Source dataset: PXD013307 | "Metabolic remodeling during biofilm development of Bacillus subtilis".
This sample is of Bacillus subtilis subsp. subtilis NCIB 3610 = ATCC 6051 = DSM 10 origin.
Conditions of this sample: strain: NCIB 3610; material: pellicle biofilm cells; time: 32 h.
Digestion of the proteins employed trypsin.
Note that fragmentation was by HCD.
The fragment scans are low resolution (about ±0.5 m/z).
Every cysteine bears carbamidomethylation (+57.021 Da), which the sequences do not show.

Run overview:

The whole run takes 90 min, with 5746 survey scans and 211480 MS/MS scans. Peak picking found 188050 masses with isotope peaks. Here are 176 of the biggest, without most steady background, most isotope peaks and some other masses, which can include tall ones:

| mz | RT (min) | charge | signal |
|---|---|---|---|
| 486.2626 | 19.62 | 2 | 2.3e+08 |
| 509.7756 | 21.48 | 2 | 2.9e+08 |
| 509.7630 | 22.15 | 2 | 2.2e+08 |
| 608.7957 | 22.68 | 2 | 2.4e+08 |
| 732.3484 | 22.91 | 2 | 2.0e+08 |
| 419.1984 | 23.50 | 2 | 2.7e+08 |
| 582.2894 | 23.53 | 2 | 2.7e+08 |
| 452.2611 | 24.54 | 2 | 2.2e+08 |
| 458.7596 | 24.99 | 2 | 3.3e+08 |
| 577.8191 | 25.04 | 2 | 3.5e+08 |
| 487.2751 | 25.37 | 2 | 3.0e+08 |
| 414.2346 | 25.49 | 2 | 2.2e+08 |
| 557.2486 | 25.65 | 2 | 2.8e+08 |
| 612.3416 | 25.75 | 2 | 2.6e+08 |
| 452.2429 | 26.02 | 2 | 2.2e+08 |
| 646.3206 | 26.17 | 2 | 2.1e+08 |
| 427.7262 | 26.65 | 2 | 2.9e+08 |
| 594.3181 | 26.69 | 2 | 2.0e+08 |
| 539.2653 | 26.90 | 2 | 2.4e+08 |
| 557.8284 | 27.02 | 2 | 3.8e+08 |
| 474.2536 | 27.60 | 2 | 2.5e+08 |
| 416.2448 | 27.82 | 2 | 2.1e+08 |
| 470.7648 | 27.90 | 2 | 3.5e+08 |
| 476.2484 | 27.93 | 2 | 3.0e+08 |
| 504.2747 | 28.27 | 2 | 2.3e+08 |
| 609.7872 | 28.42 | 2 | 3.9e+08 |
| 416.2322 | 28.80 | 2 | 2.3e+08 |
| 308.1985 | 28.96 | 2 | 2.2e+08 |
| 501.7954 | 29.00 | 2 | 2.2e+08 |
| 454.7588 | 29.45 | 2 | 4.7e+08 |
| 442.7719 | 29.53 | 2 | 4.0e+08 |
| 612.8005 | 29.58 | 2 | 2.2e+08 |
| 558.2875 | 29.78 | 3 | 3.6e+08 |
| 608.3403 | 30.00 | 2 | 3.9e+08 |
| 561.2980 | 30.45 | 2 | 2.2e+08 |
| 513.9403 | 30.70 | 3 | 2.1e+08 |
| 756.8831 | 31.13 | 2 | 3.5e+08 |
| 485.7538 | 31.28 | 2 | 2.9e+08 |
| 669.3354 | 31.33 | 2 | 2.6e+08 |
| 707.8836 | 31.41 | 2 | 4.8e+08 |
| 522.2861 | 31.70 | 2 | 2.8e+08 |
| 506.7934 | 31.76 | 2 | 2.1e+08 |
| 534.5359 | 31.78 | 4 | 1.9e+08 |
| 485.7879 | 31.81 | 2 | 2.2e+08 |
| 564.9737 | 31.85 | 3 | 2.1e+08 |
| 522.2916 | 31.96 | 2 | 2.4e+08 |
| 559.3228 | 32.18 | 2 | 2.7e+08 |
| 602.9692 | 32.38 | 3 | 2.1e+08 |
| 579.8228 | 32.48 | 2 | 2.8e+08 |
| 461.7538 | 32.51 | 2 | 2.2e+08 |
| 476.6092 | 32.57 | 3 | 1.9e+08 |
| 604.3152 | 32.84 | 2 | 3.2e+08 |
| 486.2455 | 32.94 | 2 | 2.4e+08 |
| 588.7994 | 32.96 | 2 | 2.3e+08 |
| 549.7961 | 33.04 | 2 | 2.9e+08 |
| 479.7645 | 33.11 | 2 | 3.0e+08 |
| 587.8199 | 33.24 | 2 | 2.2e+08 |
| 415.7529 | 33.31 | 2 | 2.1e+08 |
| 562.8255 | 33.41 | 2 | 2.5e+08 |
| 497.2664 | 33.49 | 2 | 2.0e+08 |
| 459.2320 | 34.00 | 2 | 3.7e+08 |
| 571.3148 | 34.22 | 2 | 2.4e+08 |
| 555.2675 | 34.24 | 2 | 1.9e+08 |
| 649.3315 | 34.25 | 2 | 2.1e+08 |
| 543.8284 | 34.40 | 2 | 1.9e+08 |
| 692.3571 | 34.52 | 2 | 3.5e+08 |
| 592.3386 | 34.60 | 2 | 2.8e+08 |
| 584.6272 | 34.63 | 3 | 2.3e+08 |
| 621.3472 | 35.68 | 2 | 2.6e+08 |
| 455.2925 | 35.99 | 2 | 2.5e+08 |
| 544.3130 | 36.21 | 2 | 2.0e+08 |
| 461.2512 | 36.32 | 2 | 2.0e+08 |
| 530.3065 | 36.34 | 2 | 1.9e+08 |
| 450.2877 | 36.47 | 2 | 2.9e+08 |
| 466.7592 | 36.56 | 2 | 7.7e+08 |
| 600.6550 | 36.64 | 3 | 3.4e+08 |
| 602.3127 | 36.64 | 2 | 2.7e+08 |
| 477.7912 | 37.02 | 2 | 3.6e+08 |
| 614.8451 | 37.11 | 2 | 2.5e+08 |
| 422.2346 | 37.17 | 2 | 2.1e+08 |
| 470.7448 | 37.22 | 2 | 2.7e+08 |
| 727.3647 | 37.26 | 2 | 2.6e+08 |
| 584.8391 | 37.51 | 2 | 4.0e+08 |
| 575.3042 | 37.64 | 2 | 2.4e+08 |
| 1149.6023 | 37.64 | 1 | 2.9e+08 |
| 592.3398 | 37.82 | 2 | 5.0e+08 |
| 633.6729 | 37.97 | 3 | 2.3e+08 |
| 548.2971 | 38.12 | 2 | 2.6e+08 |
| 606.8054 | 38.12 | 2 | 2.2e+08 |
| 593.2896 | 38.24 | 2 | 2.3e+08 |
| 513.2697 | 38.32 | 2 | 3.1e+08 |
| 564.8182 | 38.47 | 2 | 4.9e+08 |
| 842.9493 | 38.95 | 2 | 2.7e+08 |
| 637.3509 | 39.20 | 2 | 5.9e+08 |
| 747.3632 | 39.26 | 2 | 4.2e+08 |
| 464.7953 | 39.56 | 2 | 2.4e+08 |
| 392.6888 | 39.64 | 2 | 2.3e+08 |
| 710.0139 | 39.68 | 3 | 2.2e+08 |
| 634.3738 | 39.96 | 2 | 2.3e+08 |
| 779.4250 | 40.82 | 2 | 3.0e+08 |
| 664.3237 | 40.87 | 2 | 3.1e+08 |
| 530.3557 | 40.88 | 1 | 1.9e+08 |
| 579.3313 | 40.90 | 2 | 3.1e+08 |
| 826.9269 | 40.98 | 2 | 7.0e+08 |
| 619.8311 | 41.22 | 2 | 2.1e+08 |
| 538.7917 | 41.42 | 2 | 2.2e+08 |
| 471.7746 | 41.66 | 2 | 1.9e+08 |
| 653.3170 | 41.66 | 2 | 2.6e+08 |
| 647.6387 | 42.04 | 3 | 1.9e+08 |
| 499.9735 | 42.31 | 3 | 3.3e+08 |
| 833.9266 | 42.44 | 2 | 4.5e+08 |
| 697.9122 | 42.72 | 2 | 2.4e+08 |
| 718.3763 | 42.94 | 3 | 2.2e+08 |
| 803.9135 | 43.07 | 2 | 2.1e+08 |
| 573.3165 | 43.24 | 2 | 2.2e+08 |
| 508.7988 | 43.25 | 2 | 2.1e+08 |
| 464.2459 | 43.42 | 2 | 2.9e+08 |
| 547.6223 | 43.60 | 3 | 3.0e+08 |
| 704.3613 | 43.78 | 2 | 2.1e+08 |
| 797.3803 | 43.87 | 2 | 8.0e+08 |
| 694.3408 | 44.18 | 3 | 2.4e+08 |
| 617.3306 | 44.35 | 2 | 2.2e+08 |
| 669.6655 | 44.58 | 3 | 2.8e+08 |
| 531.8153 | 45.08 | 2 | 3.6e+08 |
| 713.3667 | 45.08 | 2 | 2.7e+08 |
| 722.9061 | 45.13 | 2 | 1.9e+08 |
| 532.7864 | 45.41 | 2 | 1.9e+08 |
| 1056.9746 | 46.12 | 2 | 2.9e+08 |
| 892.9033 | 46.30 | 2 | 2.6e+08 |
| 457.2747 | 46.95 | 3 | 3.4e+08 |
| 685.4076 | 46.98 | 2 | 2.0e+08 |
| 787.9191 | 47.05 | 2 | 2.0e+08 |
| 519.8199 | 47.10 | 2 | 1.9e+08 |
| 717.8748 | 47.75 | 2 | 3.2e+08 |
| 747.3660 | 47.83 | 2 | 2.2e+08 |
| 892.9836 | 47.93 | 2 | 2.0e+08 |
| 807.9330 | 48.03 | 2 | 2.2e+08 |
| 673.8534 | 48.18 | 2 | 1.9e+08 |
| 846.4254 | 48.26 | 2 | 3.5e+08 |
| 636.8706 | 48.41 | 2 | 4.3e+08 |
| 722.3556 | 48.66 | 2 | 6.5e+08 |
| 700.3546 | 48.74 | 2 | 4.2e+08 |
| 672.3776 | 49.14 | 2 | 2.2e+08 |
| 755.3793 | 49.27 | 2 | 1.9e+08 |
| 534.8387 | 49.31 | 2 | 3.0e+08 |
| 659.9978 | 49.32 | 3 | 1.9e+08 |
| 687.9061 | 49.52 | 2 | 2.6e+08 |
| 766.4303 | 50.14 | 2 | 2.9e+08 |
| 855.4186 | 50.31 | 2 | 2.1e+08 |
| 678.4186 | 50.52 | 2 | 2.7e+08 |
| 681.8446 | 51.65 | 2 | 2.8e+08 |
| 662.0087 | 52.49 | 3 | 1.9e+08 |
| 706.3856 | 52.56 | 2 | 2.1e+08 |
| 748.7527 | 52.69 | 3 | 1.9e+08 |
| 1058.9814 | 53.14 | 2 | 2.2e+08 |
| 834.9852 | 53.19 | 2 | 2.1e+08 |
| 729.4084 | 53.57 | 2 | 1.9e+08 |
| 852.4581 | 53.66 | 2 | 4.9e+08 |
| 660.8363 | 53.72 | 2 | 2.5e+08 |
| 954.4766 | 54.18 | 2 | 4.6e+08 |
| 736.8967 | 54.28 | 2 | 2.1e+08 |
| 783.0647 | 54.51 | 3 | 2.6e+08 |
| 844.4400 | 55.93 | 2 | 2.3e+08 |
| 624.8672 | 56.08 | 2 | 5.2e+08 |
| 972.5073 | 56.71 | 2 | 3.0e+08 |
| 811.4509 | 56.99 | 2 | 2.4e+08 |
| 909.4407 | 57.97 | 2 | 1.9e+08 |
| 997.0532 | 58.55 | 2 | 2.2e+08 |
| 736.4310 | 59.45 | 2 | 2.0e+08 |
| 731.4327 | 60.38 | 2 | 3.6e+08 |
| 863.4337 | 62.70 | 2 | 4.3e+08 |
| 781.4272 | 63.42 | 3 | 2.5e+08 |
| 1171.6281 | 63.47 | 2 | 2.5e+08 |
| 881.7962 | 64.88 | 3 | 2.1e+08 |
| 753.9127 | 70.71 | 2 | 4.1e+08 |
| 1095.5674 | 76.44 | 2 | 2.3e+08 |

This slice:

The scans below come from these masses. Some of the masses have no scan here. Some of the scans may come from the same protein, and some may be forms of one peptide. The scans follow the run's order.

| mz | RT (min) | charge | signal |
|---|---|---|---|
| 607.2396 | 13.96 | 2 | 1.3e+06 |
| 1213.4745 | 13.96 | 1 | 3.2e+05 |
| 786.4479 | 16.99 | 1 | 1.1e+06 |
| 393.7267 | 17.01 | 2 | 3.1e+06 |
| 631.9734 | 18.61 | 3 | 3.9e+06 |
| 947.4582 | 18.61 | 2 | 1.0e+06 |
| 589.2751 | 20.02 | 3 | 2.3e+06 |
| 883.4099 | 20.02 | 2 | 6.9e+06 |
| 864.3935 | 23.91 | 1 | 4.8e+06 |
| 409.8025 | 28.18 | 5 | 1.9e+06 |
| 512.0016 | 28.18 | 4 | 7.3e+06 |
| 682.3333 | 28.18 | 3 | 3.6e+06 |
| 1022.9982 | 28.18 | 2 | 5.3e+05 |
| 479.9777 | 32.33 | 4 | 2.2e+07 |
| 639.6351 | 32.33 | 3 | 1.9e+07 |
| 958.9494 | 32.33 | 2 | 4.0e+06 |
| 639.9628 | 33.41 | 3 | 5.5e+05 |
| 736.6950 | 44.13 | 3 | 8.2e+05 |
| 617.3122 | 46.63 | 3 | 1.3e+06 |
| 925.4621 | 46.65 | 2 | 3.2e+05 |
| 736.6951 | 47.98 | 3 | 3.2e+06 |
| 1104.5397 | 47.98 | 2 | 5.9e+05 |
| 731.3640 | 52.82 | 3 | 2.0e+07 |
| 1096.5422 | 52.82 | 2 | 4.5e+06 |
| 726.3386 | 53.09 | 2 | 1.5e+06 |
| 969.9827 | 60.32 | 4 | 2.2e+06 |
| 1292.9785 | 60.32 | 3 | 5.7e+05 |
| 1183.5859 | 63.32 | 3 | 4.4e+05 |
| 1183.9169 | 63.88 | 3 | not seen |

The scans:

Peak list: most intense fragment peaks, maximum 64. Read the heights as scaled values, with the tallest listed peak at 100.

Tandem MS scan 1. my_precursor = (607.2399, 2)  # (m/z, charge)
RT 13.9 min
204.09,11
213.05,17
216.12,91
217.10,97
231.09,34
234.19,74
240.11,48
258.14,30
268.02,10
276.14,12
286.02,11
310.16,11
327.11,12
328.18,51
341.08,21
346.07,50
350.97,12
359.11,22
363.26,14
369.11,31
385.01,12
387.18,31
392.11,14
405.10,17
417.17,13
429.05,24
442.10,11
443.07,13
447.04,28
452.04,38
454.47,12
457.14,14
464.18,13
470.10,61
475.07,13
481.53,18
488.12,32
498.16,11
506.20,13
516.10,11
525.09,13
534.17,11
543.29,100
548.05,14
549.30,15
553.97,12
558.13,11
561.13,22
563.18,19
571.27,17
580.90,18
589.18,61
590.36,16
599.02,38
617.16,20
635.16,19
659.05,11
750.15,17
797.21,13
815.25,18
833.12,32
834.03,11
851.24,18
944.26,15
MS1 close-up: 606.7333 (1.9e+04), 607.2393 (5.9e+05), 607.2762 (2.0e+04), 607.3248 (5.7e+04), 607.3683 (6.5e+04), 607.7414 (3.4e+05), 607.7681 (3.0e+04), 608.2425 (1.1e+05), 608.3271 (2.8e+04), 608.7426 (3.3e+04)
Peak identities: 234.19 (y2 +QS) | 363.26 (y3 +E) | 464.18 (y4 +T) | 217.10 (b2 +ES) | 405.10 (b4 +ST) | 506.20 (b5 +T) | 635.16 (b6 +E) | 750.15 (b7 +D) | 851.24 (b8 +T) | 286.02 (b3-H2O) | 387.18 (b4-H2O) | 488.12 (b5-H2O) | 617.16 (b6-H2O) | 276.14 (a3)
Interpretation: ESSTTEDTEQS
Estimated probability: 0.99
Source protein: Stage II sporulation protein Q (spoIIQ, P71044)

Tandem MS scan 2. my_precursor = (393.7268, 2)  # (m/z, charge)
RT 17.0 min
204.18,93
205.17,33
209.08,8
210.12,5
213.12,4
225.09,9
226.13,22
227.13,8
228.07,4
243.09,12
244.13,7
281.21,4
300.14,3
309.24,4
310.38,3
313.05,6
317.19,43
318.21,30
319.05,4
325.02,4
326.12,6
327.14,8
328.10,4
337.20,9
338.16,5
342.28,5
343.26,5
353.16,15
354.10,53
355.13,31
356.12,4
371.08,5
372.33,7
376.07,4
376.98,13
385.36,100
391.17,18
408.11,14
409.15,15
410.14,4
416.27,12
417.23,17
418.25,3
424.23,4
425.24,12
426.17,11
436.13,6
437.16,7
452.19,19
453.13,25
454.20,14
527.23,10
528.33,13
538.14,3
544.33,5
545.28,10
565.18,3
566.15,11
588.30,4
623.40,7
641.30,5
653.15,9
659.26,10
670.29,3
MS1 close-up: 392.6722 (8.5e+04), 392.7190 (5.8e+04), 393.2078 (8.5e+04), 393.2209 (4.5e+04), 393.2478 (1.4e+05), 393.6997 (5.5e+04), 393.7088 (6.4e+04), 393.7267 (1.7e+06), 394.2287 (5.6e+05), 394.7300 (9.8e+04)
Peak identities: 204.18 (y2 +GK) | 317.19 (y3 +I) | 416.27 (y4 +V) | 544.33 (y5 +Q) | 243.09 (b2 +QN) | 371.08 (b3 +Q) | 300.14 (y3-NH3) | 225.09 (b2-H2O) | 226.13 (b2-NH3) | 353.16 (b3-H2O) | 354.10 (b3-NH3) | 452.19 (b4-H2O) | 453.13 (b4-NH3) | 623.40 (b6-NH3)
Interpretation: QNQVIGK
Estimated probability: 0.95
Source protein: Stage II sporulation protein Q (spoIIQ, P71044)

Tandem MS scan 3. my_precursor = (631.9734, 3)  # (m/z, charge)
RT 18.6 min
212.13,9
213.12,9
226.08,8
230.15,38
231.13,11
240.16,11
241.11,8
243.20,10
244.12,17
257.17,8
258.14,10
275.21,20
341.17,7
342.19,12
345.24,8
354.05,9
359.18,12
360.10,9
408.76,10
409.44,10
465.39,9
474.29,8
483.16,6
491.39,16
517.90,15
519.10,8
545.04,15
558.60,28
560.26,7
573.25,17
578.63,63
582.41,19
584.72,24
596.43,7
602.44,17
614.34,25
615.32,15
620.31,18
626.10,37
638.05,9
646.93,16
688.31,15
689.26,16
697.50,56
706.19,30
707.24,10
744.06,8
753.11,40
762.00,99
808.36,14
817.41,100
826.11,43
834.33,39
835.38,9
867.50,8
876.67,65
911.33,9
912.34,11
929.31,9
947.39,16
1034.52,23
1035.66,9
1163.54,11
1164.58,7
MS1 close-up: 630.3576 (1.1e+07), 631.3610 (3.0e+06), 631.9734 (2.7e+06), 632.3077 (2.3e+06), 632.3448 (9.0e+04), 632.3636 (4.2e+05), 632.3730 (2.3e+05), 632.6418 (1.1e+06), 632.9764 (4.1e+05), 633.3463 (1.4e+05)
Peak identities: 275.21 (y2 +KK) | 491.39 (y4 +SE) | 706.19 (y6 +QS) | 834.33 (y7 +Q) | 1034.52 (y9 +SI) | 517.90 (y9^2) | 1163.54 (y10 +E) | 582.41 (y10^2) | 646.93 (y11^2 +E) | 697.50 (y12^2 +T) | 762.00 (y13^2 +E) | 826.11 (y14^2 +Q) | 876.67 (y15^2 +T) | 584.72 (y15^3) | 912.34 (y16^2 +A) | 244.12 (b3 +AAT) | 257.17 (y2-H2O) | 258.14 (y2-NH3) | 560.26 (y5-H2O) | 226.08 (b3-H2O) | 483.16 (b5-H2O) | 578.63 (y5 or y15-H2O^3) | 602.44 (b6 or y16-H2O^3) | 688.31 (y6-H2O or y12-H2O^2) | 947.39 (b9 or y8) | 626.10 (p-H2O^3) | 707.24 (y6+i) | 835.38 (y7+i) | 1035.66 (y9+i) | 1164.58 (y10+i)
Interpretation: AATQETEESIQQSSEKK
Estimated probability: 0.99
Source protein: Stage II sporulation protein Q (spoIIQ, P71044)

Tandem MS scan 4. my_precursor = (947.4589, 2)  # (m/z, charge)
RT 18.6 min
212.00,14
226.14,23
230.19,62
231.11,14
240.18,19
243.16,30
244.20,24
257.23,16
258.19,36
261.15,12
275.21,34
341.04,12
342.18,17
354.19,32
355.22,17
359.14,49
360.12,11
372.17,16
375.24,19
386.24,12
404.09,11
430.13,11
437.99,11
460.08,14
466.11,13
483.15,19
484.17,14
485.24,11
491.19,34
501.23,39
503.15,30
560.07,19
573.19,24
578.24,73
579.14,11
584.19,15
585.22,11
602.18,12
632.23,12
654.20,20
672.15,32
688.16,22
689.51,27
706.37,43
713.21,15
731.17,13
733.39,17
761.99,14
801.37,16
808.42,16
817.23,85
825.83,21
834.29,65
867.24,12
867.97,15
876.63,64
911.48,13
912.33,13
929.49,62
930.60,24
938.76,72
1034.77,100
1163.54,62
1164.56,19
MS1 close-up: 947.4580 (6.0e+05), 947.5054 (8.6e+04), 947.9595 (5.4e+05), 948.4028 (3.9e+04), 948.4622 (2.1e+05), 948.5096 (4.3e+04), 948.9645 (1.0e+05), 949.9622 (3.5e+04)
Same neutral mass as scan 3, at another charge and at about the same time. Shared peaks include scan 3's y2, y4, y6, y7, y9, y10, y13^2 and y15^2.
Peak identities: 275.21 (y2 +KK) | 404.09 (y3 +E) | 491.19 (y4 +S) | 578.24 (y5 +S) | 706.37 (y6 +Q) | 834.29 (y7 +Q) | 1034.77 (y9 +SI) | 1163.54 (y10 +E) | 761.99 (y13^2 +ETE) | 876.63 (y15^2 +TQ) | 372.17 (b4) | 501.23 (b5 +E) | 602.18 (b6 +T) | 731.17 (b7 +E) | 257.23 (y2-H2O) | 386.24 (y3-H2O) | 226.14 (b3-H2O) | 354.19 (b4-H2O) | 483.15 (b5-H2O) | 584.19 (b6-H2O) | 713.21 (b7-H2O) | 938.76 (p-H2O^2) | 579.14 (y5+i) | 1164.56 (y10+i)
Interpretation: AATQETEESIQQSSEKK
Estimated probability: 0.99
Source protein: Stage II sporulation protein Q (spoIIQ, P71044)

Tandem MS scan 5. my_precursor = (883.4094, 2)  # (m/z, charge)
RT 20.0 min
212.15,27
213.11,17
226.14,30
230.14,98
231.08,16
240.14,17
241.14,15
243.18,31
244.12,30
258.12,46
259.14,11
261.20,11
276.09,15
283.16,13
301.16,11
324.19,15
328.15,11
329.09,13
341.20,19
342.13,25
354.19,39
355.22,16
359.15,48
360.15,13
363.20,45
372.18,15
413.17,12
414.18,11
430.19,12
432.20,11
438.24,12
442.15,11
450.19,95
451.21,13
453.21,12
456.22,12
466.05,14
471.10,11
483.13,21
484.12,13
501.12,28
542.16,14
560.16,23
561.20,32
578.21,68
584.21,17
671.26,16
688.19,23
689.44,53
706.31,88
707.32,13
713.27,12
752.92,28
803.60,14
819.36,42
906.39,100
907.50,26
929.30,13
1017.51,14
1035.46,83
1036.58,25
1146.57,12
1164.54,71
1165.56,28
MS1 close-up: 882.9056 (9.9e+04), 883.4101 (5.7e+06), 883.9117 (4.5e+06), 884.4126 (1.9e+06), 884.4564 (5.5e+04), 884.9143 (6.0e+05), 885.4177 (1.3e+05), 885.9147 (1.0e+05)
Relative to scan 3, this peptide measures about 128.09 Da lighter. Recurring here: scan 3's b3. Shifted by that mass: scan 3's y4 to 363.20 (y3 here), y6 to 578.21 (y5 here), y7 to 706.31 (y6 here), y9 to 906.39 (y8 here), y10 to 1035.46 (y9 here).
Peak identities: 276.09 (y2 +EK) | 363.20 (y3 +S) | 450.19 (y4 +S) | 578.21 (y5 +Q) | 706.31 (y6 +Q) | 819.36 (y7 +I) | 906.39 (y8 +S) | 1035.46 (y9 +E) | 1164.54 (y10 +E) | 244.12 (b3 +AAT) | 372.18 (b4 +Q) | 501.12 (b5 +E) | 258.12 (y2-H2O) | 432.20 (y4-H2O) | 561.20 (y5-NH3) | 226.14 (b3-H2O) | 354.19 (b4-H2O) | 483.13 (b5-H2O) | 584.21 (b6-H2O) | 713.27 (b7-H2O) | 929.30 (b9-H2O) | 451.21 (y4+i) | 707.32 (y6+i) | 907.50 (y8+i) | 1036.58 (y9+i) | 1165.56 (y10+i)
Interpretation: AATQETEESIQQSSEK
Estimated probability: 0.99
Source protein: Stage II sporulation protein Q (spoIIQ, P71044)

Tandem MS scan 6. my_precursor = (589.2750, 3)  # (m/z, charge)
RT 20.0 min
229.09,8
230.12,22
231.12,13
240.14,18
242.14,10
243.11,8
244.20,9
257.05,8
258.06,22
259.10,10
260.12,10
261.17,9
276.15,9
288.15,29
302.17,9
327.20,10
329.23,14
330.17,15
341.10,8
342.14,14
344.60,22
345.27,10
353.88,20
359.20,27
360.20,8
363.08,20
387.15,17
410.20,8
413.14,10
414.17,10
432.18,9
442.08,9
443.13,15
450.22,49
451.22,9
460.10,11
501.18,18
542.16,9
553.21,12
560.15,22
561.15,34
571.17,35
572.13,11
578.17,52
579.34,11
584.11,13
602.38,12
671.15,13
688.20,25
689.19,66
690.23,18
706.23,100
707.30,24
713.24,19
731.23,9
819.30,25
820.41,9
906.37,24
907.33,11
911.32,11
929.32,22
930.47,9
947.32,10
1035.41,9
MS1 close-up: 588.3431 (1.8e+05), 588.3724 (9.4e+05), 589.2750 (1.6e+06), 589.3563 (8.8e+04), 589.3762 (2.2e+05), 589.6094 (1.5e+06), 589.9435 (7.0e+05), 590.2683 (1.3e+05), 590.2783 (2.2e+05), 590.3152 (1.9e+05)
Same neutral mass as scan 5, at another charge and at about the same time. The peaks in common include scan 5's y2, y3, y4, y5, y6, y7, y8 and y9.
Peak identities: 276.15 (y2 +EK) | 363.08 (y3 +S) | 450.22 (y4 +S) | 578.17 (y5 +Q) | 706.23 (y6 +Q) | 819.30 (y7 +I) | 906.37 (y8 +S) | 1035.41 (y9 +E) | 501.18 (b5) | 731.23 (b7 +TE) | 947.32 (b9 +ES) | 258.06 (y2-H2O) | 560.15 (y5-H2O) | 561.15 (y5-NH3) | 688.20 (y6-H2O) | 713.24 (b7-H2O) | 929.32 (b9-H2O) | 451.22 (y4+i) | 579.34 (y5+i) | 707.30 (y6+i) | 820.41 (y7+i) | 907.33 (y8+i) | 930.47 (b9-H2O+i)
Interpretation: AATQETEESIQQSSEK
Estimated probability: 0.99
Source protein: Stage II sporulation protein Q (spoIIQ, P71044)

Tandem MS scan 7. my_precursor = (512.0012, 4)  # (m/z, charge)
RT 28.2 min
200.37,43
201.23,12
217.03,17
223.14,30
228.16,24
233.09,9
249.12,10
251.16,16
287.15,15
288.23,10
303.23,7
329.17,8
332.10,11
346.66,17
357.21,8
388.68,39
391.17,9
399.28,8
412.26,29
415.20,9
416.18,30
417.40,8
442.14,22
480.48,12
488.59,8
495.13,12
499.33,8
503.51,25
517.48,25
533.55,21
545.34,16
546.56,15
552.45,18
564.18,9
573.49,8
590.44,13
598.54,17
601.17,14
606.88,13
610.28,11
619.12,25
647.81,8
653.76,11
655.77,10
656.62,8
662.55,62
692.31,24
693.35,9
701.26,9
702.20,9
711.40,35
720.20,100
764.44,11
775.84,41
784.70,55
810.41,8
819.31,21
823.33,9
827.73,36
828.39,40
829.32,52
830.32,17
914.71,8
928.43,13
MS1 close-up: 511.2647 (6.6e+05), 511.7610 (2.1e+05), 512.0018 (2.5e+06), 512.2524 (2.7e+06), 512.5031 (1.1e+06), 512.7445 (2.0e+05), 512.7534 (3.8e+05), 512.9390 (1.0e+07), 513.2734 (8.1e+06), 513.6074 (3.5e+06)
Peak identities: 303.23 (y2 +RK) | 416.18 (y3 +I) | 545.34 (y4 +E) | 692.31 (y5 +F) | 829.32 (y6 +H) | 928.43 (y7 +V) | 533.55 (y8^2 +H) | 590.44 (y9^2 +N) | 619.12 (y10^2 +G) | 662.55 (y11^2 +S) | 720.20 (y12^2 +D) | 784.70 (y13^2 +E) | 828.39 (y14^2 +S) | 552.45 (y14^3) | 228.16 (b2 +NL) | 391.17 (b3 +Y) | 399.28 (y3-NH3) | 693.35 (y5+i) | 830.32 (y6+i)
Interpretation: NLYSEDSGNHVHFEIRK
Estimated probability: 0.99
Source protein: Stage II sporulation protein Q (spoIIQ, P71044)

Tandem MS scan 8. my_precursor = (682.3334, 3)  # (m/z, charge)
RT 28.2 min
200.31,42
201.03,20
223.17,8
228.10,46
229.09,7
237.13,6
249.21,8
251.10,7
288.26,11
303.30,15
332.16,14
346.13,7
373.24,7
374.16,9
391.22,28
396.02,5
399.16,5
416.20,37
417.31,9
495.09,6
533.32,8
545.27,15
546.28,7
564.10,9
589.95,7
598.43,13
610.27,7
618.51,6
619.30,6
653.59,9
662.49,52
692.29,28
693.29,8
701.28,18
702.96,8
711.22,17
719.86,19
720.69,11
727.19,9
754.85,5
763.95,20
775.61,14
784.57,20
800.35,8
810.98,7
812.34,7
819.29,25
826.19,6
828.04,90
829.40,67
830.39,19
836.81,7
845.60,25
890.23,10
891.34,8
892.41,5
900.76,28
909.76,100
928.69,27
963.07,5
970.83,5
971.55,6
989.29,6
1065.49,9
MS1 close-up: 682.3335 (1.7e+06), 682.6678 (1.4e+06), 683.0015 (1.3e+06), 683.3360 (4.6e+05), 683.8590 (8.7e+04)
The same neutral mass as scan 7, in a different charge state and at about the same time. The peaks in common include scan 7's y5, y6, y7, y8^2, y11^2, y12^2, y13^2 and y14^2.
Peak identities: 303.30 (y2 +RK) | 416.20 (y3 +I) | 545.27 (y4 +E) | 692.29 (y5 +F) | 829.40 (y6 +H) | 928.69 (y7 +V) | 1065.49 (y8 +H) | 533.32 (y8^2) | 662.49 (y11^2 +SGN) | 719.86 (y12^2 +D) | 784.57 (y13^2 +E) | 828.04 (y14^2 +S) | 909.76 (y15^2 +Y) | 228.10 (b2 +NL) | 391.22 (b3 +Y) | 399.16 (y3-NH3) | 812.34 (y6-NH3) | 373.24 (b3-H2O) | 374.16 (b3-NH3) | 200.31 (a2) | 417.31 (y3+i) | 546.28 (y4+i) | 693.29 (y5+i) | 830.39 (y6+i)
Interpretation: NLYSEDSGNHVHFEIRK
Estimated probability: 0.99
Source protein: Stage II sporulation protein Q (spoIIQ, P71044)

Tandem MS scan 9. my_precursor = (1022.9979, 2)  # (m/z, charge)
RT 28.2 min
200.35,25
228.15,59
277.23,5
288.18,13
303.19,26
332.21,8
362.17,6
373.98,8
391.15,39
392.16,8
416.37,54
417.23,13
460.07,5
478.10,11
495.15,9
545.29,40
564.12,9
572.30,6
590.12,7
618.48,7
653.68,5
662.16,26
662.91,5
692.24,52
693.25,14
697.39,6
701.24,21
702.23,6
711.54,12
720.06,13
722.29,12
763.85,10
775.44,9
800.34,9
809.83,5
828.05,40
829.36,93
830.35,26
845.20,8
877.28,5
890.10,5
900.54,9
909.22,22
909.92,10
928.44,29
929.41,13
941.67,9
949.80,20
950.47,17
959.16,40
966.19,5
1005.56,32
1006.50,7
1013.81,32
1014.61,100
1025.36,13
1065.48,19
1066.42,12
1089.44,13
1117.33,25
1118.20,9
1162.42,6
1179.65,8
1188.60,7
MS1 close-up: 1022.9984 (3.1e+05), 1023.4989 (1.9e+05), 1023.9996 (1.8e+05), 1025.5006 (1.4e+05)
Same neutral mass as scan 8, in a different charge state and at about the same time. Shared peaks include scan 8's y3, y4, y5, y6, y7, y8, y12^2 and y14^2.
Peak identities: 303.19 (y2 +RK) | 416.37 (y3 +I) | 545.29 (y4 +E) | 692.24 (y5 +F) | 829.36 (y6 +H) | 928.44 (y7 +V) | 1065.48 (y8 +H) | 1179.65 (y9 +N) | 720.06 (y12^2 +DSG) | 828.05 (y14^2 +SE) | 966.19 (y16^2 +LY) | 228.15 (b2 +NL) | 391.15 (b3 +Y) | 478.10 (b4 +S) | 722.29 (b6 +ED) | 1117.33 (b10) | 775.44 (y13-H2O^2) | 900.54 (y15-H2O^2) | 460.07 (b4-H2O) | 590.12 (b5-NH3) | 1013.81 (p-H2O^2) | 392.16 (b3+i) | 417.23 (y3+i) | 693.25 (y5+i) | 830.35 (y6+i) | 929.41 (y7+i) | 1066.42 (y8+i) | 1118.20 (b10+i)
Interpretation: NLYSEDSGNHVHFEIRK
Estimated probability: 0.99
Source protein: Stage II sporulation protein Q (spoIIQ, P71044)

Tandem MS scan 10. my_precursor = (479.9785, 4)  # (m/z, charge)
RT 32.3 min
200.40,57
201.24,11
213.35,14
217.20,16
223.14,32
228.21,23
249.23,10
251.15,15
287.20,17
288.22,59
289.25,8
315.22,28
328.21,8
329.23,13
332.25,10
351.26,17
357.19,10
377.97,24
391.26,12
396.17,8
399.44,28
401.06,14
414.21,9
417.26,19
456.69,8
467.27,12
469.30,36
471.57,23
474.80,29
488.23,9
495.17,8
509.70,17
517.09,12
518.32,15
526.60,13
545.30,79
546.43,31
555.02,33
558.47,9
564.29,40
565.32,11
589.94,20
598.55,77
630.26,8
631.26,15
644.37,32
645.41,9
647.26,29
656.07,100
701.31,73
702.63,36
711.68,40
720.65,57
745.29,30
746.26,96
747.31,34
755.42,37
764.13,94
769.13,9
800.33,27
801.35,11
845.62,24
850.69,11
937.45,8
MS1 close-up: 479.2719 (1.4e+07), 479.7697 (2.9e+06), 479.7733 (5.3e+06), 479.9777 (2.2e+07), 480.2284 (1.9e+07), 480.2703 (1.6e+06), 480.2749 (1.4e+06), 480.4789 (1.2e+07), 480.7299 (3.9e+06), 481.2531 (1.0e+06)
Relative to scan 7, this peptide measures about 128.09 Da lighter. Recurring here: that scan's b2 and b3. Moved by the same mass: that scan's y3 to 288.22 (y2 here), y4 to 417.26 (y3 here), y5 to 564.29 (y4 here), y6 to 701.31 (y5 here), y7 to 800.33 (y6 here).
Peak identities: 288.22 (y2 +IR) | 417.26 (y3 +E) | 564.29 (y4 +F) | 701.31 (y5 +H) | 800.33 (y6 +V) | 937.45 (y7 +H) | 469.30 (y7^2) | 526.60 (y8^2 +N) | 555.02 (y9^2 +G) | 598.55 (y10^2 +S) | 656.07 (y11^2 +D) | 720.65 (y12^2 +E) | 764.13 (y13^2 +S) | 509.70 (y13^3) | 845.62 (y14^2 +Y) | 228.21 (b2 +NL) | 391.26 (b3 +Y) | 351.26 (y5^2 or y8^3) | 565.32 (y4+i) | 801.35 (y6+i)
Interpretation: NLYSEDSGNHVHFEIR
Estimated probability: 0.99
Source protein: Stage II sporulation protein Q (spoIIQ, P71044)

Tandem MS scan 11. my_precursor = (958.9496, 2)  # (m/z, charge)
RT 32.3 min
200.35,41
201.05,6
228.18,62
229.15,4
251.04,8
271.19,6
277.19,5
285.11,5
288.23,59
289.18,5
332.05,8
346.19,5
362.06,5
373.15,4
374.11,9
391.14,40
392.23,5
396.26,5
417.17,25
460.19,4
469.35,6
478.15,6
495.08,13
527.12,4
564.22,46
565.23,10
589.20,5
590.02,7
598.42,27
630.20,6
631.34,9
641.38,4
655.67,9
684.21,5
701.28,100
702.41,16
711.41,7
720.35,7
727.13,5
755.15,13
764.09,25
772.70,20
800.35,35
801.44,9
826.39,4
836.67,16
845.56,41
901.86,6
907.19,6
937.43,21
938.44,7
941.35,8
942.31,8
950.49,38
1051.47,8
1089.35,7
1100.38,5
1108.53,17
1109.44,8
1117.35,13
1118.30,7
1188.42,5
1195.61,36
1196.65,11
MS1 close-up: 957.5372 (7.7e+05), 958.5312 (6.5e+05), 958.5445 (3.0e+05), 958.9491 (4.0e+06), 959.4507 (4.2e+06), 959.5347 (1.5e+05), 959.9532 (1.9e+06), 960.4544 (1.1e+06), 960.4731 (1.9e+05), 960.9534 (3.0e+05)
The same neutral mass as scan 10, in a different charge state and at about the same time. The peaks in common include that scan's y5, y6, y7, y10^2, y11^2, y12^2, y13^2 and y14^2.
Peak identities: 288.23 (y2 +IR) | 417.17 (y3 +E) | 564.22 (y4 +F) | 701.28 (y5 +H) | 800.35 (y6 +V) | 937.43 (y7 +H) | 1051.47 (y8 +N) | 1108.53 (y9 +G) | 1195.61 (y10 +S) | 598.42 (y10^2) | 655.67 (y11^2 +D) | 720.35 (y12^2 +E) | 764.09 (y13^2 +S) | 845.56 (y14^2 +Y) | 901.86 (y15^2 +L) | 228.18 (b2 +NL) | 391.14 (b3 +Y) | 478.15 (b4 +S) | 1117.35 (b10) | 271.19 (y2-NH3) | 684.21 (y5-NH3) | 373.15 (b3-H2O) | 374.11 (b3-NH3) | 460.19 (b4-H2O) | 589.20 (b5-H2O) | 1100.38 (b10-NH3) | 1188.42 (a11) | 392.23 (b3+i) | 565.23 (y4+i) | 702.41 (y5+i) | 801.44 (y6+i) | 938.44 (y7+i) | 1109.44 (y9+i) | 1118.30 (b10+i) | 1196.65 (y10+i)
Interpretation: NLYSEDSGNHVHFEIR
Estimated probability: 0.99
Source protein: Stage II sporulation protein Q (spoIIQ, P71044)

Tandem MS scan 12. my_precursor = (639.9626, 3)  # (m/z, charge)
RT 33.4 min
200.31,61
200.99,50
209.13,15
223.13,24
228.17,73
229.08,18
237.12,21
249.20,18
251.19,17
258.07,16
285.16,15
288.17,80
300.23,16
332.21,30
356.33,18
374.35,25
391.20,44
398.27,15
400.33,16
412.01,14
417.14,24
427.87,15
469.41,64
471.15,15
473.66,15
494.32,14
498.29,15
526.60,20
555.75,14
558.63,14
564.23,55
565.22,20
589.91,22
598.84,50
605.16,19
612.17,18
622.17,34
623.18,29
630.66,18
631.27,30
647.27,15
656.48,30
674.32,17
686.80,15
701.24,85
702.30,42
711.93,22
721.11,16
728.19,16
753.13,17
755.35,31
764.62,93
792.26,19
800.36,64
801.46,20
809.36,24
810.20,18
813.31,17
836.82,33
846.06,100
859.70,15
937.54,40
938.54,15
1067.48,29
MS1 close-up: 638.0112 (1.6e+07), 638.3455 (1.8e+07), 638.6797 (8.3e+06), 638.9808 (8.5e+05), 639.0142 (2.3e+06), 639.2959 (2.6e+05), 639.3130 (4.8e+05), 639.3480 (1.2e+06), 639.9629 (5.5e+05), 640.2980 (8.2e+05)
Against scan 10, the neutral mass is about 0.98 Da heavier. The peaks in common include that scan's y7, y7^2, y8^2, y10^2, y11^2, y12^2, y13^2 and y14^2.
Peak identities: 288.17 (y2 +IR) | 417.14 (y3 +E) | 209.13 (y3^2) | 564.23 (y4 +F) | 701.24 (y5 +H) | 800.36 (y6 +V) | 937.54 (y7 +H) | 469.41 (y7^2) | 526.60 (y8^2 +N[Deamidated]) | 555.75 (y9^2 +G) | 598.84 (y10^2 +S) | 656.48 (y11^2 +D) | 721.11 (y12^2 +E) | 764.62 (y13^2 +S) | 846.06 (y14^2 +Y) | 228.17 (b2 +NL) | 391.20 (b3 +Y) | 809.36 (b7) | 792.26 (b7-NH3) | 565.22 (y4+i) | 702.30 (y5+i) | 801.46 (y6+i) | 938.54 (y7+i)
Interpretation: NLYSEDSGN[Deamidated]HVHFEIR
Estimated probability: 0.95
Source protein: Stage II sporulation protein Q (spoIIQ, P71044)

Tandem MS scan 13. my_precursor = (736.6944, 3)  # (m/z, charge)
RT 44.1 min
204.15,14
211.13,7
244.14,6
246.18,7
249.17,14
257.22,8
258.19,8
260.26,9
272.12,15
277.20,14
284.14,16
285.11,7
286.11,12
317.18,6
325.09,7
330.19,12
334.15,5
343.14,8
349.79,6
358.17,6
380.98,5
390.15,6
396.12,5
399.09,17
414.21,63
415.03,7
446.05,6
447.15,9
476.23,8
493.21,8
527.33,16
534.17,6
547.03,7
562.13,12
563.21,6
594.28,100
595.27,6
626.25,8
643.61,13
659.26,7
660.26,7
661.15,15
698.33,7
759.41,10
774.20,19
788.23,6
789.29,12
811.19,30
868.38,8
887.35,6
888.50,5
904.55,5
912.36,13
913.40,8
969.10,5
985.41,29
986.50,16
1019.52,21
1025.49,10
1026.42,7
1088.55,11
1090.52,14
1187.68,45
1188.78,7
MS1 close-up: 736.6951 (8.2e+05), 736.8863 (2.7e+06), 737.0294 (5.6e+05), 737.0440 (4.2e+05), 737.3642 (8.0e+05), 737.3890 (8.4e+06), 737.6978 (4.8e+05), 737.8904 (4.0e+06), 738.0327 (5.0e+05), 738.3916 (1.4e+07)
Peak identities: 476.23 (y4) | 759.41 (y7 +PVS) | 887.35 (y8 +K) | 811.19 (y14^2) | 868.38 (y15^2 +N) | 969.10 (y17^2 +AM) | 272.12 (b3 +DGV) | 343.14 (b4 +A) | 912.36 (b9) | 661.15 (b12^2 +FM[Oxidation]D) | 774.20 (b14^2 +KP) | 985.41 (y9-NH3) | 325.09 (b4-H2O) | 244.14 (a3) | 913.40 (b9+i) | 986.50 (y9-NH3+i)
Interpretation: DGVAMNPLNFM[Oxidation]DKPVSSIEK
Estimated probability: 0.95
Source protein: Stage II sporulation protein Q (spoIIQ, P71044)

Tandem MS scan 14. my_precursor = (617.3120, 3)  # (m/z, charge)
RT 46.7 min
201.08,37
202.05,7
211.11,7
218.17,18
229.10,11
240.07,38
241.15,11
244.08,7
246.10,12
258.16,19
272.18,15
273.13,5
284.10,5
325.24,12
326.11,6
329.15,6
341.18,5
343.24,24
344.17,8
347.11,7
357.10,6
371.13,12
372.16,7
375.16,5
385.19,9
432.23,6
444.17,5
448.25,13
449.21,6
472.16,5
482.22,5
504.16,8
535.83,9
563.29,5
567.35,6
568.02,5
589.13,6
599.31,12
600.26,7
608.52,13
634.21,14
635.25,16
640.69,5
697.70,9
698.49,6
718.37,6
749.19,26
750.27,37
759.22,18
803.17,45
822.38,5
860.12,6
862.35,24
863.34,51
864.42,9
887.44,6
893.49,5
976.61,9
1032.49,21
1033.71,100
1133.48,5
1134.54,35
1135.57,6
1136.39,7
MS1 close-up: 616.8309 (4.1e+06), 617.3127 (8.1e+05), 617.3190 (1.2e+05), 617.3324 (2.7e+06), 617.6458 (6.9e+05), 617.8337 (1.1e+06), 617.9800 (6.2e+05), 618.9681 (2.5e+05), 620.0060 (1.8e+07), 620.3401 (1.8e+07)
Compared with scan 13, this peptide measures about 358.15 Da lighter. Recurring here: that scan's y7 and y8. Shifted by that mass, divided by the ion's charge: scan 13's b12^2 to 482.22 (b8^2 here).
Peak identities: 563.29 (y5) | 759.22 (y7 +PV) | 887.44 (y8 +K) | 444.17 (y8^2) | 1133.48 (y10 +MD) | 567.35 (y10^2) | 697.70 (y12^2 +NF) | 803.17 (y14^2 +PL) | 535.83 (y14^3) | 860.12 (y15^2 +N) | 246.10 (b2 +MN) | 343.24 (b3 +P) | 482.22 (b8^2) | 258.16 (y2-H2O) | 229.10 (b2-NH3) | 325.24 (b3-H2O) | 635.25 (b11-H2O^2) | 218.17 (a2)
Interpretation: MNPLNFMDKPVSSIEK
Estimated probability: 0.99
Source protein: Stage II sporulation protein Q (spoIIQ, P71044)

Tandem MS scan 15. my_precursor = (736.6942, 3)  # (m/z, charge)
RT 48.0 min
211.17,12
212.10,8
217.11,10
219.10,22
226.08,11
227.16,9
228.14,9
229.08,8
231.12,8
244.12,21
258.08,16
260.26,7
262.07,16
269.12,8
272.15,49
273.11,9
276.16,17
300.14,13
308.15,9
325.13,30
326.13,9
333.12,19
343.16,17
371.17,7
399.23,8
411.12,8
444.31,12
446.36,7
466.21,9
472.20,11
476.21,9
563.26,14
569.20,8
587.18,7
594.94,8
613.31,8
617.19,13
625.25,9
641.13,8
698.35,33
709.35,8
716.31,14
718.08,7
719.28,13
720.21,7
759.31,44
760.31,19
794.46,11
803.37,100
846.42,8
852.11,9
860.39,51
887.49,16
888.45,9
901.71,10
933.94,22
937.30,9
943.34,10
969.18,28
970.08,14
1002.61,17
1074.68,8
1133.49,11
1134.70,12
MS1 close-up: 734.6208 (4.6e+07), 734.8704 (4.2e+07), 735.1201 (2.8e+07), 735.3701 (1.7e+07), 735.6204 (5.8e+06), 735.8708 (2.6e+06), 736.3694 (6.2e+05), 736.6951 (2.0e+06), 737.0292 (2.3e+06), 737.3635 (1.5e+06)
The same precursor as scan 13, but 4 min later. A modification may sit on another residue here, which would move the fragments between the two sites. Shared peaks include scan 13's b3, b4, y4, y7, y8 and y17^2.
Peak identities: 276.16 (y2 +EK) | 476.21 (y4 +SI) | 563.26 (y5 +S) | 759.31 (y7 +PV) | 887.49 (y8 +K) | 444.31 (y8^2) | 1002.61 (y9 +D) | 1133.49 (y10 +M) | 641.13 (y11^2 +F) | 803.37 (y14^2 +PLN) | 860.39 (y15^2 +N) | 933.94 (y16^2 +M[Oxidation]) | 969.18 (y17^2 +A) | 272.15 (b3 +DGV) | 343.16 (b4 +A) | 325.13 (b4-H2O) | 472.20 (b5-H2O) | 587.18 (b6-NH3) | 594.94 (b11-H2O^2) | 716.31 (b13-H2O^2) | 244.12 (a3) | 698.35 (y12^2 or y19^3) | 760.31 (y7+i) | 888.45 (y8+i)
Interpretation: DGVAM[Oxidation]NPLNFMDKPVSSIEK
Estimated probability: 0.99
Source protein: Stage II sporulation protein Q (spoIIQ, P71044)

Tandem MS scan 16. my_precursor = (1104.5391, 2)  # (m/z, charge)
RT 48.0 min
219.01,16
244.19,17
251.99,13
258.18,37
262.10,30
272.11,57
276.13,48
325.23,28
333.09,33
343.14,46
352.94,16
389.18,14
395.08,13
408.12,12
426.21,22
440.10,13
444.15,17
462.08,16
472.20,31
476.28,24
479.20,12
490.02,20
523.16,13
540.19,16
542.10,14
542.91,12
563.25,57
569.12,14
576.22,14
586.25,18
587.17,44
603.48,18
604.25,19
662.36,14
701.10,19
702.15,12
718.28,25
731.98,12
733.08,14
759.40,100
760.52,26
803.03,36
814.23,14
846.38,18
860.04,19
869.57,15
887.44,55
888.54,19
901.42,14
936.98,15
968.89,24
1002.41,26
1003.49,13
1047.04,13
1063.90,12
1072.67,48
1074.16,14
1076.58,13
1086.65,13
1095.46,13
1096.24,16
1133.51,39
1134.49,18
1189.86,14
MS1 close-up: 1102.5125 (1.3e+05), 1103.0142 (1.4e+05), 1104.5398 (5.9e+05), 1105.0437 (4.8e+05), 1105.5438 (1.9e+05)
Same neutral mass as scan 13, in a different charge state, but 4 min later. A modification may sit on another residue here, which would move the fragments between the two sites. The peaks in common include scan 13's b3, b4, y4, y7 and y8.
Peak identities: 276.13 (y2 +EK) | 389.18 (y3 +I) | 476.28 (y4 +S) | 563.25 (y5 +S) | 662.36 (y6 +V) | 759.40 (y7 +P) | 887.44 (y8 +K) | 1002.41 (y9 +D) | 1133.51 (y10 +M) | 803.03 (y14^2) | 860.04 (y15^2 +N) | 1047.04 (y19^2) | 272.11 (b3 +DGV) | 343.14 (b4 +A) | 604.25 (b6 +M[Oxidation]N) | 814.23 (b8 +PL) | 472.20 (b5-H2O) | 586.25 (b6-H2O) | 587.17 (b6-NH3) | 244.19 (a3) | 462.08 (a5) | 576.22 (a6) | 1095.46 (p-H2O^2) | 760.52 (y7+i) | 888.54 (y8+i) | 1003.49 (y9+i) | 1134.49 (y10+i)
Interpretation: DGVAM[Oxidation]NPLNFMDKPVSSIEK
Estimated probability: 0.99
Source protein: Stage II sporulation protein Q (spoIIQ, P71044)

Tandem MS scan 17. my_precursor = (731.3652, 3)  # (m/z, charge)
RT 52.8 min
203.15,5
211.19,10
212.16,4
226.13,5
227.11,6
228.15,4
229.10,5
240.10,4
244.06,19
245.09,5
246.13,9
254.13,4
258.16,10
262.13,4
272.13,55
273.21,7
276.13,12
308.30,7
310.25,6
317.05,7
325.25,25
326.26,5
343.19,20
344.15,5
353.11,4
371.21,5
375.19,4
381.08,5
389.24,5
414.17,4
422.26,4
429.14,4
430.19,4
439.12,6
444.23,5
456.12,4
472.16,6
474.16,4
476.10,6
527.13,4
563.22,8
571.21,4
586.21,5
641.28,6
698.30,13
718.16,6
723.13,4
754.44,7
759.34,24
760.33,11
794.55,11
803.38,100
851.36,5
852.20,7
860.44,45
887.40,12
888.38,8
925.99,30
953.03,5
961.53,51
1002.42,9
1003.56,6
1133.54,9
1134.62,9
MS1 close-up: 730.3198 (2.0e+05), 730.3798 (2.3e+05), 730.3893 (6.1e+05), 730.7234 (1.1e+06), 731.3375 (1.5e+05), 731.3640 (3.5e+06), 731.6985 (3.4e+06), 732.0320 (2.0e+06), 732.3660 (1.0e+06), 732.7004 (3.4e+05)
Against scan 15, this peptide measures about 15.99 Da lighter. Recurring here: scan 15's y4, y5, y7, y8, y9, y10, y14^2 and y15^2.
Peak identities: 276.13 (y2 +EK) | 389.24 (y3 +I) | 476.10 (y4 +S) | 563.22 (y5 +S) | 759.34 (y7 +PV) | 887.40 (y8 +K) | 1002.42 (y9 +D) | 1133.54 (y10 +M) | 698.30 (y12^2 +NF) | 754.44 (y13^2 +L) | 803.38 (y14^2 +P) | 860.44 (y15^2 +N) | 272.13 (b3 +DGV) | 343.19 (b4 +A) | 474.16 (b5 +M) | 258.16 (y2-H2O) | 254.13 (b3-H2O) | 456.12 (b5-H2O) | 571.21 (b6-NH3) | 244.06 (a3) | 760.33 (y7+i) | 888.38 (y8+i) | 1003.56 (y9+i)
Interpretation: DGVAMNPLNFMDKPVSSIEK
Estimated probability: 0.99
Source protein: Stage II sporulation protein Q (spoIIQ, P71044)

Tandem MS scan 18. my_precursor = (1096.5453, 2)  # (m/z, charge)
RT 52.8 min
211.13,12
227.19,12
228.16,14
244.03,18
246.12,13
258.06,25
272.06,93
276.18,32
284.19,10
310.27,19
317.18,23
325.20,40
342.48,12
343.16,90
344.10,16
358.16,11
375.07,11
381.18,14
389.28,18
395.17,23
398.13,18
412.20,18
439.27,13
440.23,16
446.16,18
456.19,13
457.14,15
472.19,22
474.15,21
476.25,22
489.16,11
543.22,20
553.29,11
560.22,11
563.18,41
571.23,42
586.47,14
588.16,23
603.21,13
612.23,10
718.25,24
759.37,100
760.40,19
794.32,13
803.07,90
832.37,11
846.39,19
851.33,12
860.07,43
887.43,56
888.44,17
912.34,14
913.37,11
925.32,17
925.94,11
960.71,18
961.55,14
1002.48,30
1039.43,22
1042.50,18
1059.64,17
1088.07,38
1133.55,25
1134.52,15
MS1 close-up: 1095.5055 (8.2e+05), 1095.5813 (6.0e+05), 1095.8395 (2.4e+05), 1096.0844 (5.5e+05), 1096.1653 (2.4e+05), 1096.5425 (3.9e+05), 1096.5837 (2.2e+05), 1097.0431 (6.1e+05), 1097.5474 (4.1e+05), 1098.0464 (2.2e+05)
Same neutral mass as scan 17, in a different charge state and at about the same time. Recurring here: that scan's y4, y5, y7, y8, y9, y10, y14^2 and y15^2.
Peak identities: 276.18 (y2 +EK) | 389.28 (y3 +I) | 476.25 (y4 +S) | 563.18 (y5 +S) | 759.37 (y7 +PV) | 887.43 (y8 +K) | 1002.48 (y9 +D) | 1133.55 (y10 +M) | 803.07 (y14^2) | 860.07 (y15^2 +N) | 272.06 (b3 +DGV) | 343.16 (b4 +A) | 474.15 (b5 +M) | 588.16 (b6 +N) | 912.34 (b9 +PLN) | 258.06 (y2-H2O) | 456.19 (b5-H2O) | 571.23 (b6-NH3) | 1042.50 (b10-NH3) | 244.03 (a3) | 446.16 (a5) | 560.22 (a6) | 760.40 (y7+i) | 888.44 (y8+i) | 1134.52 (y10+i)
Interpretation: DGVAMNPLNFMDKPVSSIEK
Estimated probability: 0.99
Source protein: Stage II sporulation protein Q (spoIIQ, P71044)

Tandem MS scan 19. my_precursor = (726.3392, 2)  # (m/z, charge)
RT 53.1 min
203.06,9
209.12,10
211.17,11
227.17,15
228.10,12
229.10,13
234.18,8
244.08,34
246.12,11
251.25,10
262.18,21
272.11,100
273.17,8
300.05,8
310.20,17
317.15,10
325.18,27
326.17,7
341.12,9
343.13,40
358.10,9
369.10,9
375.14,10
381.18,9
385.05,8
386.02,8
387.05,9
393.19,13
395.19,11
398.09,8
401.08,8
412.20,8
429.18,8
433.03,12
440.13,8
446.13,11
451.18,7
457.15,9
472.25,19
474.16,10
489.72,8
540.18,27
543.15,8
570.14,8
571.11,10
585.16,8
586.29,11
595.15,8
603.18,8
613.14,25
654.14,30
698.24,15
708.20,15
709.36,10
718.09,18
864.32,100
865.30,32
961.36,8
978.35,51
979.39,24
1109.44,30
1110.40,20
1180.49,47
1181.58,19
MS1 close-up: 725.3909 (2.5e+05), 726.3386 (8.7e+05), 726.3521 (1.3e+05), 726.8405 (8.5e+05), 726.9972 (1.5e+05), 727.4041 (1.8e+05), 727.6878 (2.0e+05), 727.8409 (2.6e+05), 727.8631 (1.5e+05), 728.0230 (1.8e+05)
Relative to scan 17, this peptide measures about 740.41 Da lighter. Shared peaks include scan 17's b3, b4 and b5. Moved by the same mass: scan 17's y9 to 262.18 (y2 here), y10 to 393.19 (y3 here).
Peak identities: 262.18 (y2 +DK) | 393.19 (y3 +M) | 540.18 (y4 +F) | 654.14 (y5 +N) | 864.32 (y7 +PL) | 978.35 (y8 +N) | 489.72 (y8^2) | 1109.44 (y9 +M) | 1180.49 (y10 +A) | 272.11 (b3 +DGV) | 343.13 (b4 +A) | 474.16 (b5 +M) | 961.36 (y8-NH3) | 325.18 (b4-H2O) | 570.14 (b6-H2O) | 571.11 (b6-NH3) | 244.08 (a3) | 446.13 (a5) | 375.14 (y3-H2O or y6-H2O^2) | 865.30 (y7+i) | 979.39 (y8+i) | 1110.40 (y9+i) | 1181.58 (y10+i)
Interpretation: DGVAMNPLNFMDK
Estimated probability: 0.99
Source protein: Stage II sporulation protein Q (spoIIQ, P71044)

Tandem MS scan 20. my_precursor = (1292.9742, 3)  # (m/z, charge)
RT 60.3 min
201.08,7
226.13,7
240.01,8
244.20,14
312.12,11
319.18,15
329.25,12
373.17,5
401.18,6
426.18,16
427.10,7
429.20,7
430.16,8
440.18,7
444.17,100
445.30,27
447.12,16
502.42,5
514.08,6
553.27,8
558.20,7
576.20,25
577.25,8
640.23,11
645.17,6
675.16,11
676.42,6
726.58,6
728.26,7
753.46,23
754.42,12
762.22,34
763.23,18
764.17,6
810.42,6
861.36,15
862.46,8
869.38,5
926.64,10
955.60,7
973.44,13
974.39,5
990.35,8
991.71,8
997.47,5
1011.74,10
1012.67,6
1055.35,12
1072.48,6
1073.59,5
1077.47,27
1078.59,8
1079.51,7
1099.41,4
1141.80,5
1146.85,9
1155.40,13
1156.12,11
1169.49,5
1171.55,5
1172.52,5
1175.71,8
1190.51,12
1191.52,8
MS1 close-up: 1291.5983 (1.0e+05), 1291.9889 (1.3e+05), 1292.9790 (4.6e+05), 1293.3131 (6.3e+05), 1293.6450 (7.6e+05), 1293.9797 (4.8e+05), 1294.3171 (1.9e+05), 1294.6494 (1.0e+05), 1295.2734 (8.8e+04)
Peak identities: 319.18 (y3 +GDK) | 447.12 (y4 +Q) | 576.20 (y5 +E) | 675.16 (y6 +V) | 762.22 (y7 +S) | 861.36 (y8 +V) | 990.35 (y9 +E) | 1077.47 (y10 +S) | 1190.51 (y11 +L) | 201.08 (b2 +AE) | 444.17 (b4 +KD) | 640.23 (b6 +PV) | 753.46 (b7 +L) | 810.42 (b8 +G) | 973.44 (b9 +Y) | 1072.48 (b10 +V) | 1171.55 (b11 +V) | 926.64 (b17^2) | 1011.74 (b19^2 +GL) | 1155.40 (b22^2 +STV) | 429.20 (y4-H2O) | 430.16 (y4-NH3) | 558.20 (y5-H2O) | 312.12 (b3-NH3) | 426.18 (b4-H2O) | 1055.35 (b20^2 or b10-NH3) | 445.30 (b4+i) | 577.25 (y5+i) | 754.42 (b7+i) | 763.23 (y7+i) | 862.46 (y8+i) | 974.39 (b9+i) | 1073.59 (b10+i) | 1078.59 (y10+i) | 1191.52 (y11+i)
Interpretation: AEKDPVLGYVVEVEHADGLSTVYQSLSEVSVEQGDK
Estimated probability: 0.99
Source protein: Stage II sporulation protein Q (spoIIQ, P71044)

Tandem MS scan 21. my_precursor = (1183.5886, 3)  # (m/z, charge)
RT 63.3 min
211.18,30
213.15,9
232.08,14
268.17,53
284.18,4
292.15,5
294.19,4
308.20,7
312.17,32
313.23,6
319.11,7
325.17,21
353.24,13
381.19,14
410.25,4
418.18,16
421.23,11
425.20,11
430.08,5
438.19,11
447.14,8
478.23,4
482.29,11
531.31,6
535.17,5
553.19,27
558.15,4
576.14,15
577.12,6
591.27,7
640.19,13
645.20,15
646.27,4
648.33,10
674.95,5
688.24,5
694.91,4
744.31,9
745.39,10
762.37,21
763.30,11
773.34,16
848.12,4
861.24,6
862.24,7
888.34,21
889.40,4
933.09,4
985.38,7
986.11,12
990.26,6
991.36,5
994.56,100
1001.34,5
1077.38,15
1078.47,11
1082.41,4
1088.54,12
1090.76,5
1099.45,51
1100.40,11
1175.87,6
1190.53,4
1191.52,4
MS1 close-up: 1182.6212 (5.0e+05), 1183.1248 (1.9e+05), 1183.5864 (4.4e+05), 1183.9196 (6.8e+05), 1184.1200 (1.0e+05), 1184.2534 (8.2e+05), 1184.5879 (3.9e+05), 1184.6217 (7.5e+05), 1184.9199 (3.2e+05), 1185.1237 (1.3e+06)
Compared with scan 20, this peptide measures about 328.16 Da lighter. Shared peaks include that scan's y3, y4, y5, y7, y8, y9, y10 and y11. Moved by the same mass: scan 20's b6 to 312.17 (b3 here), b7 to 425.20 (b4 here), b8 to 482.29 (b5 here), b9 to 645.20 (b6 here), b10 to 744.31 (b7 here).
Peak identities: 319.11 (y3 +GDK) | 447.14 (y4 +Q) | 576.14 (y5 +E) | 762.37 (y7 +SV) | 861.24 (y8 +V) | 990.26 (y9 +E) | 1077.38 (y10 +S) | 1190.53 (y11 +L) | 213.15 (b2 +DP) | 312.17 (b3 +V) | 425.20 (b4 +L) | 482.29 (b5 +G) | 645.20 (b6 +Y) | 744.31 (b7 +V) | 430.08 (y4-NH3) | 558.15 (y5-H2O) | 745.39 (y7-NH3) | 294.19 (b3-H2O) | 284.18 (a3) | 577.12 (y5+i) | 646.27 (b6+i) | 763.30 (y7+i) | 1078.47 (y10+i)
Interpretation: DPVLGYVVEVEHADGLSTVYQSLSEVSVEQGDK
Estimated probability: 0.99
Source protein: Stage II sporulation protein Q (spoIIQ, P71044)

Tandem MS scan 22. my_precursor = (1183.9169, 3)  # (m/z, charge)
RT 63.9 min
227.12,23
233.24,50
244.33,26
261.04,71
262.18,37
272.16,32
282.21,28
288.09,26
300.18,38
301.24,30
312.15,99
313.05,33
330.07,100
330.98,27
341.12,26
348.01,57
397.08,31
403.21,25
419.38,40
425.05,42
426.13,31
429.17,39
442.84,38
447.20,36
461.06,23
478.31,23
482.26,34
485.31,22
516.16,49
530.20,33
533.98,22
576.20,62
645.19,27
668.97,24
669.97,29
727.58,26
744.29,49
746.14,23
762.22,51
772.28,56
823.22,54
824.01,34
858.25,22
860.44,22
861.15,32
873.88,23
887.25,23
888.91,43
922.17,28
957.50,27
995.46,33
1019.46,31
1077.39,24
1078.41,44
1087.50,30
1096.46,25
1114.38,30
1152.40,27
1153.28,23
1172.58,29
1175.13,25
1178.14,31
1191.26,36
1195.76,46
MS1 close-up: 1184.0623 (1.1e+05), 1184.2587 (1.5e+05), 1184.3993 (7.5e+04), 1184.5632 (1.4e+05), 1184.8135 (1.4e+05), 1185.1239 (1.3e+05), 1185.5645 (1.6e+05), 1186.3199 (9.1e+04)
Peak identities: 447.20 (y4) | 576.20 (y5 +E) | 762.22 (y7 +SV) | 861.15 (y8 +V) | 1077.39 (y10 +SE) | 1175.13 (y22^2) | 312.15 (b3 +DPV) | 425.05 (b4 +L) | 482.26 (b5 +G) | 645.19 (b6 +Y) | 744.29 (b7 +V) | 1172.58 (y11-H2O or a11)
Interpretation: DPVLGYVVEVEHADGLSTVYQSLSEVSVEQGDK picked at isotope +1
Estimated probability: 0.90
Source protein: Stage II sporulation protein Q (spoIIQ, P71044)

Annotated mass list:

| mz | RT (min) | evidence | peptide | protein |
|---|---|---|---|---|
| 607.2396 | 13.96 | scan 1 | ESSTTEDTEQS | spoIIQ |
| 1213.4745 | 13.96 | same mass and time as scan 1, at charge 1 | ESSTTEDTEQS | spoIIQ |
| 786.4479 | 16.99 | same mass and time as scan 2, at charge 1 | QNQVIGK | spoIIQ |
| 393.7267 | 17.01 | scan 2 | QNQVIGK | spoIIQ |
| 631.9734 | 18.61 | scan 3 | AATQETEESIQQSSEKK | spoIIQ |
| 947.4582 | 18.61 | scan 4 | AATQETEESIQQSSEKK | spoIIQ |
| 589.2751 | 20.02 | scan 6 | AATQETEESIQQSSEK | spoIIQ |
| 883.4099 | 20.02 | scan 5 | AATQETEESIQQSSEK | spoIIQ |
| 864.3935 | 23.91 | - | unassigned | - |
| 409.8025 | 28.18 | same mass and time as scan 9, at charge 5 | NLYSEDSGNHVHFEIRK | spoIIQ |
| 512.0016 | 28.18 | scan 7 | NLYSEDSGNHVHFEIRK | spoIIQ |
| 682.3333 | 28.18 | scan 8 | NLYSEDSGNHVHFEIRK | spoIIQ |
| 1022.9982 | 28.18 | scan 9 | NLYSEDSGNHVHFEIRK | spoIIQ |
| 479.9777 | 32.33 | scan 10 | NLYSEDSGNHVHFEIR | spoIIQ |
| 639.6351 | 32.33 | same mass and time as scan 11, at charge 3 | NLYSEDSGNHVHFEIR | spoIIQ |
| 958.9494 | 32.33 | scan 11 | NLYSEDSGNHVHFEIR | spoIIQ |
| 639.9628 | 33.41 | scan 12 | NLYSEDSGN[Deamidated]HVHFEIR | spoIIQ |
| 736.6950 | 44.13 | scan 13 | DGVAMNPLNFM[Oxidation]DKPVSSIEK | spoIIQ |
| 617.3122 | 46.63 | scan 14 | MNPLNFMDKPVSSIEK | spoIIQ |
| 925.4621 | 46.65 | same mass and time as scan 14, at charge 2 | MNPLNFMDKPVSSIEK | spoIIQ |
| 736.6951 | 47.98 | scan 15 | DGVAM[Oxidation]NPLNFMDKPVSSIEK | spoIIQ |
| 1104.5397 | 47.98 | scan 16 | DGVAM[Oxidation]NPLNFMDKPVSSIEK | spoIIQ |
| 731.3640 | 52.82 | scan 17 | DGVAMNPLNFMDKPVSSIEK | spoIIQ |
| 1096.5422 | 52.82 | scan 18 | DGVAMNPLNFMDKPVSSIEK | spoIIQ |
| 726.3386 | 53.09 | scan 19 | DGVAMNPLNFMDK | spoIIQ |
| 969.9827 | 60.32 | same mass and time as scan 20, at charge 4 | AEKDPVLGYVVEVEHADGLSTVYQSLSEVSVEQGDK | spoIIQ |
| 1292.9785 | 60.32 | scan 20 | AEKDPVLGYVVEVEHADGLSTVYQSLSEVSVEQGDK | spoIIQ |
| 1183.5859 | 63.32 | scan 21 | DPVLGYVVEVEHADGLSTVYQSLSEVSVEQGDK | spoIIQ |
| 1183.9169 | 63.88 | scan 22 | DPVLGYVVEVEHADGLSTVYQSLSEVSVEQGDK picked at isotope +1 | spoIIQ |

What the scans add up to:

- Scans 1, 2, 3, 4, 5, 6, 7, 8, 9, 10, 11, 12, 13, 14, 15, 16, 17, 18, 19, 20, 21 and 22: 11 peptides of Stage II sporulation protein Q (spoIIQ, P71044). These scans cover residues 145-180, 183-189, 193-246 and 273-283 of its 283 residues.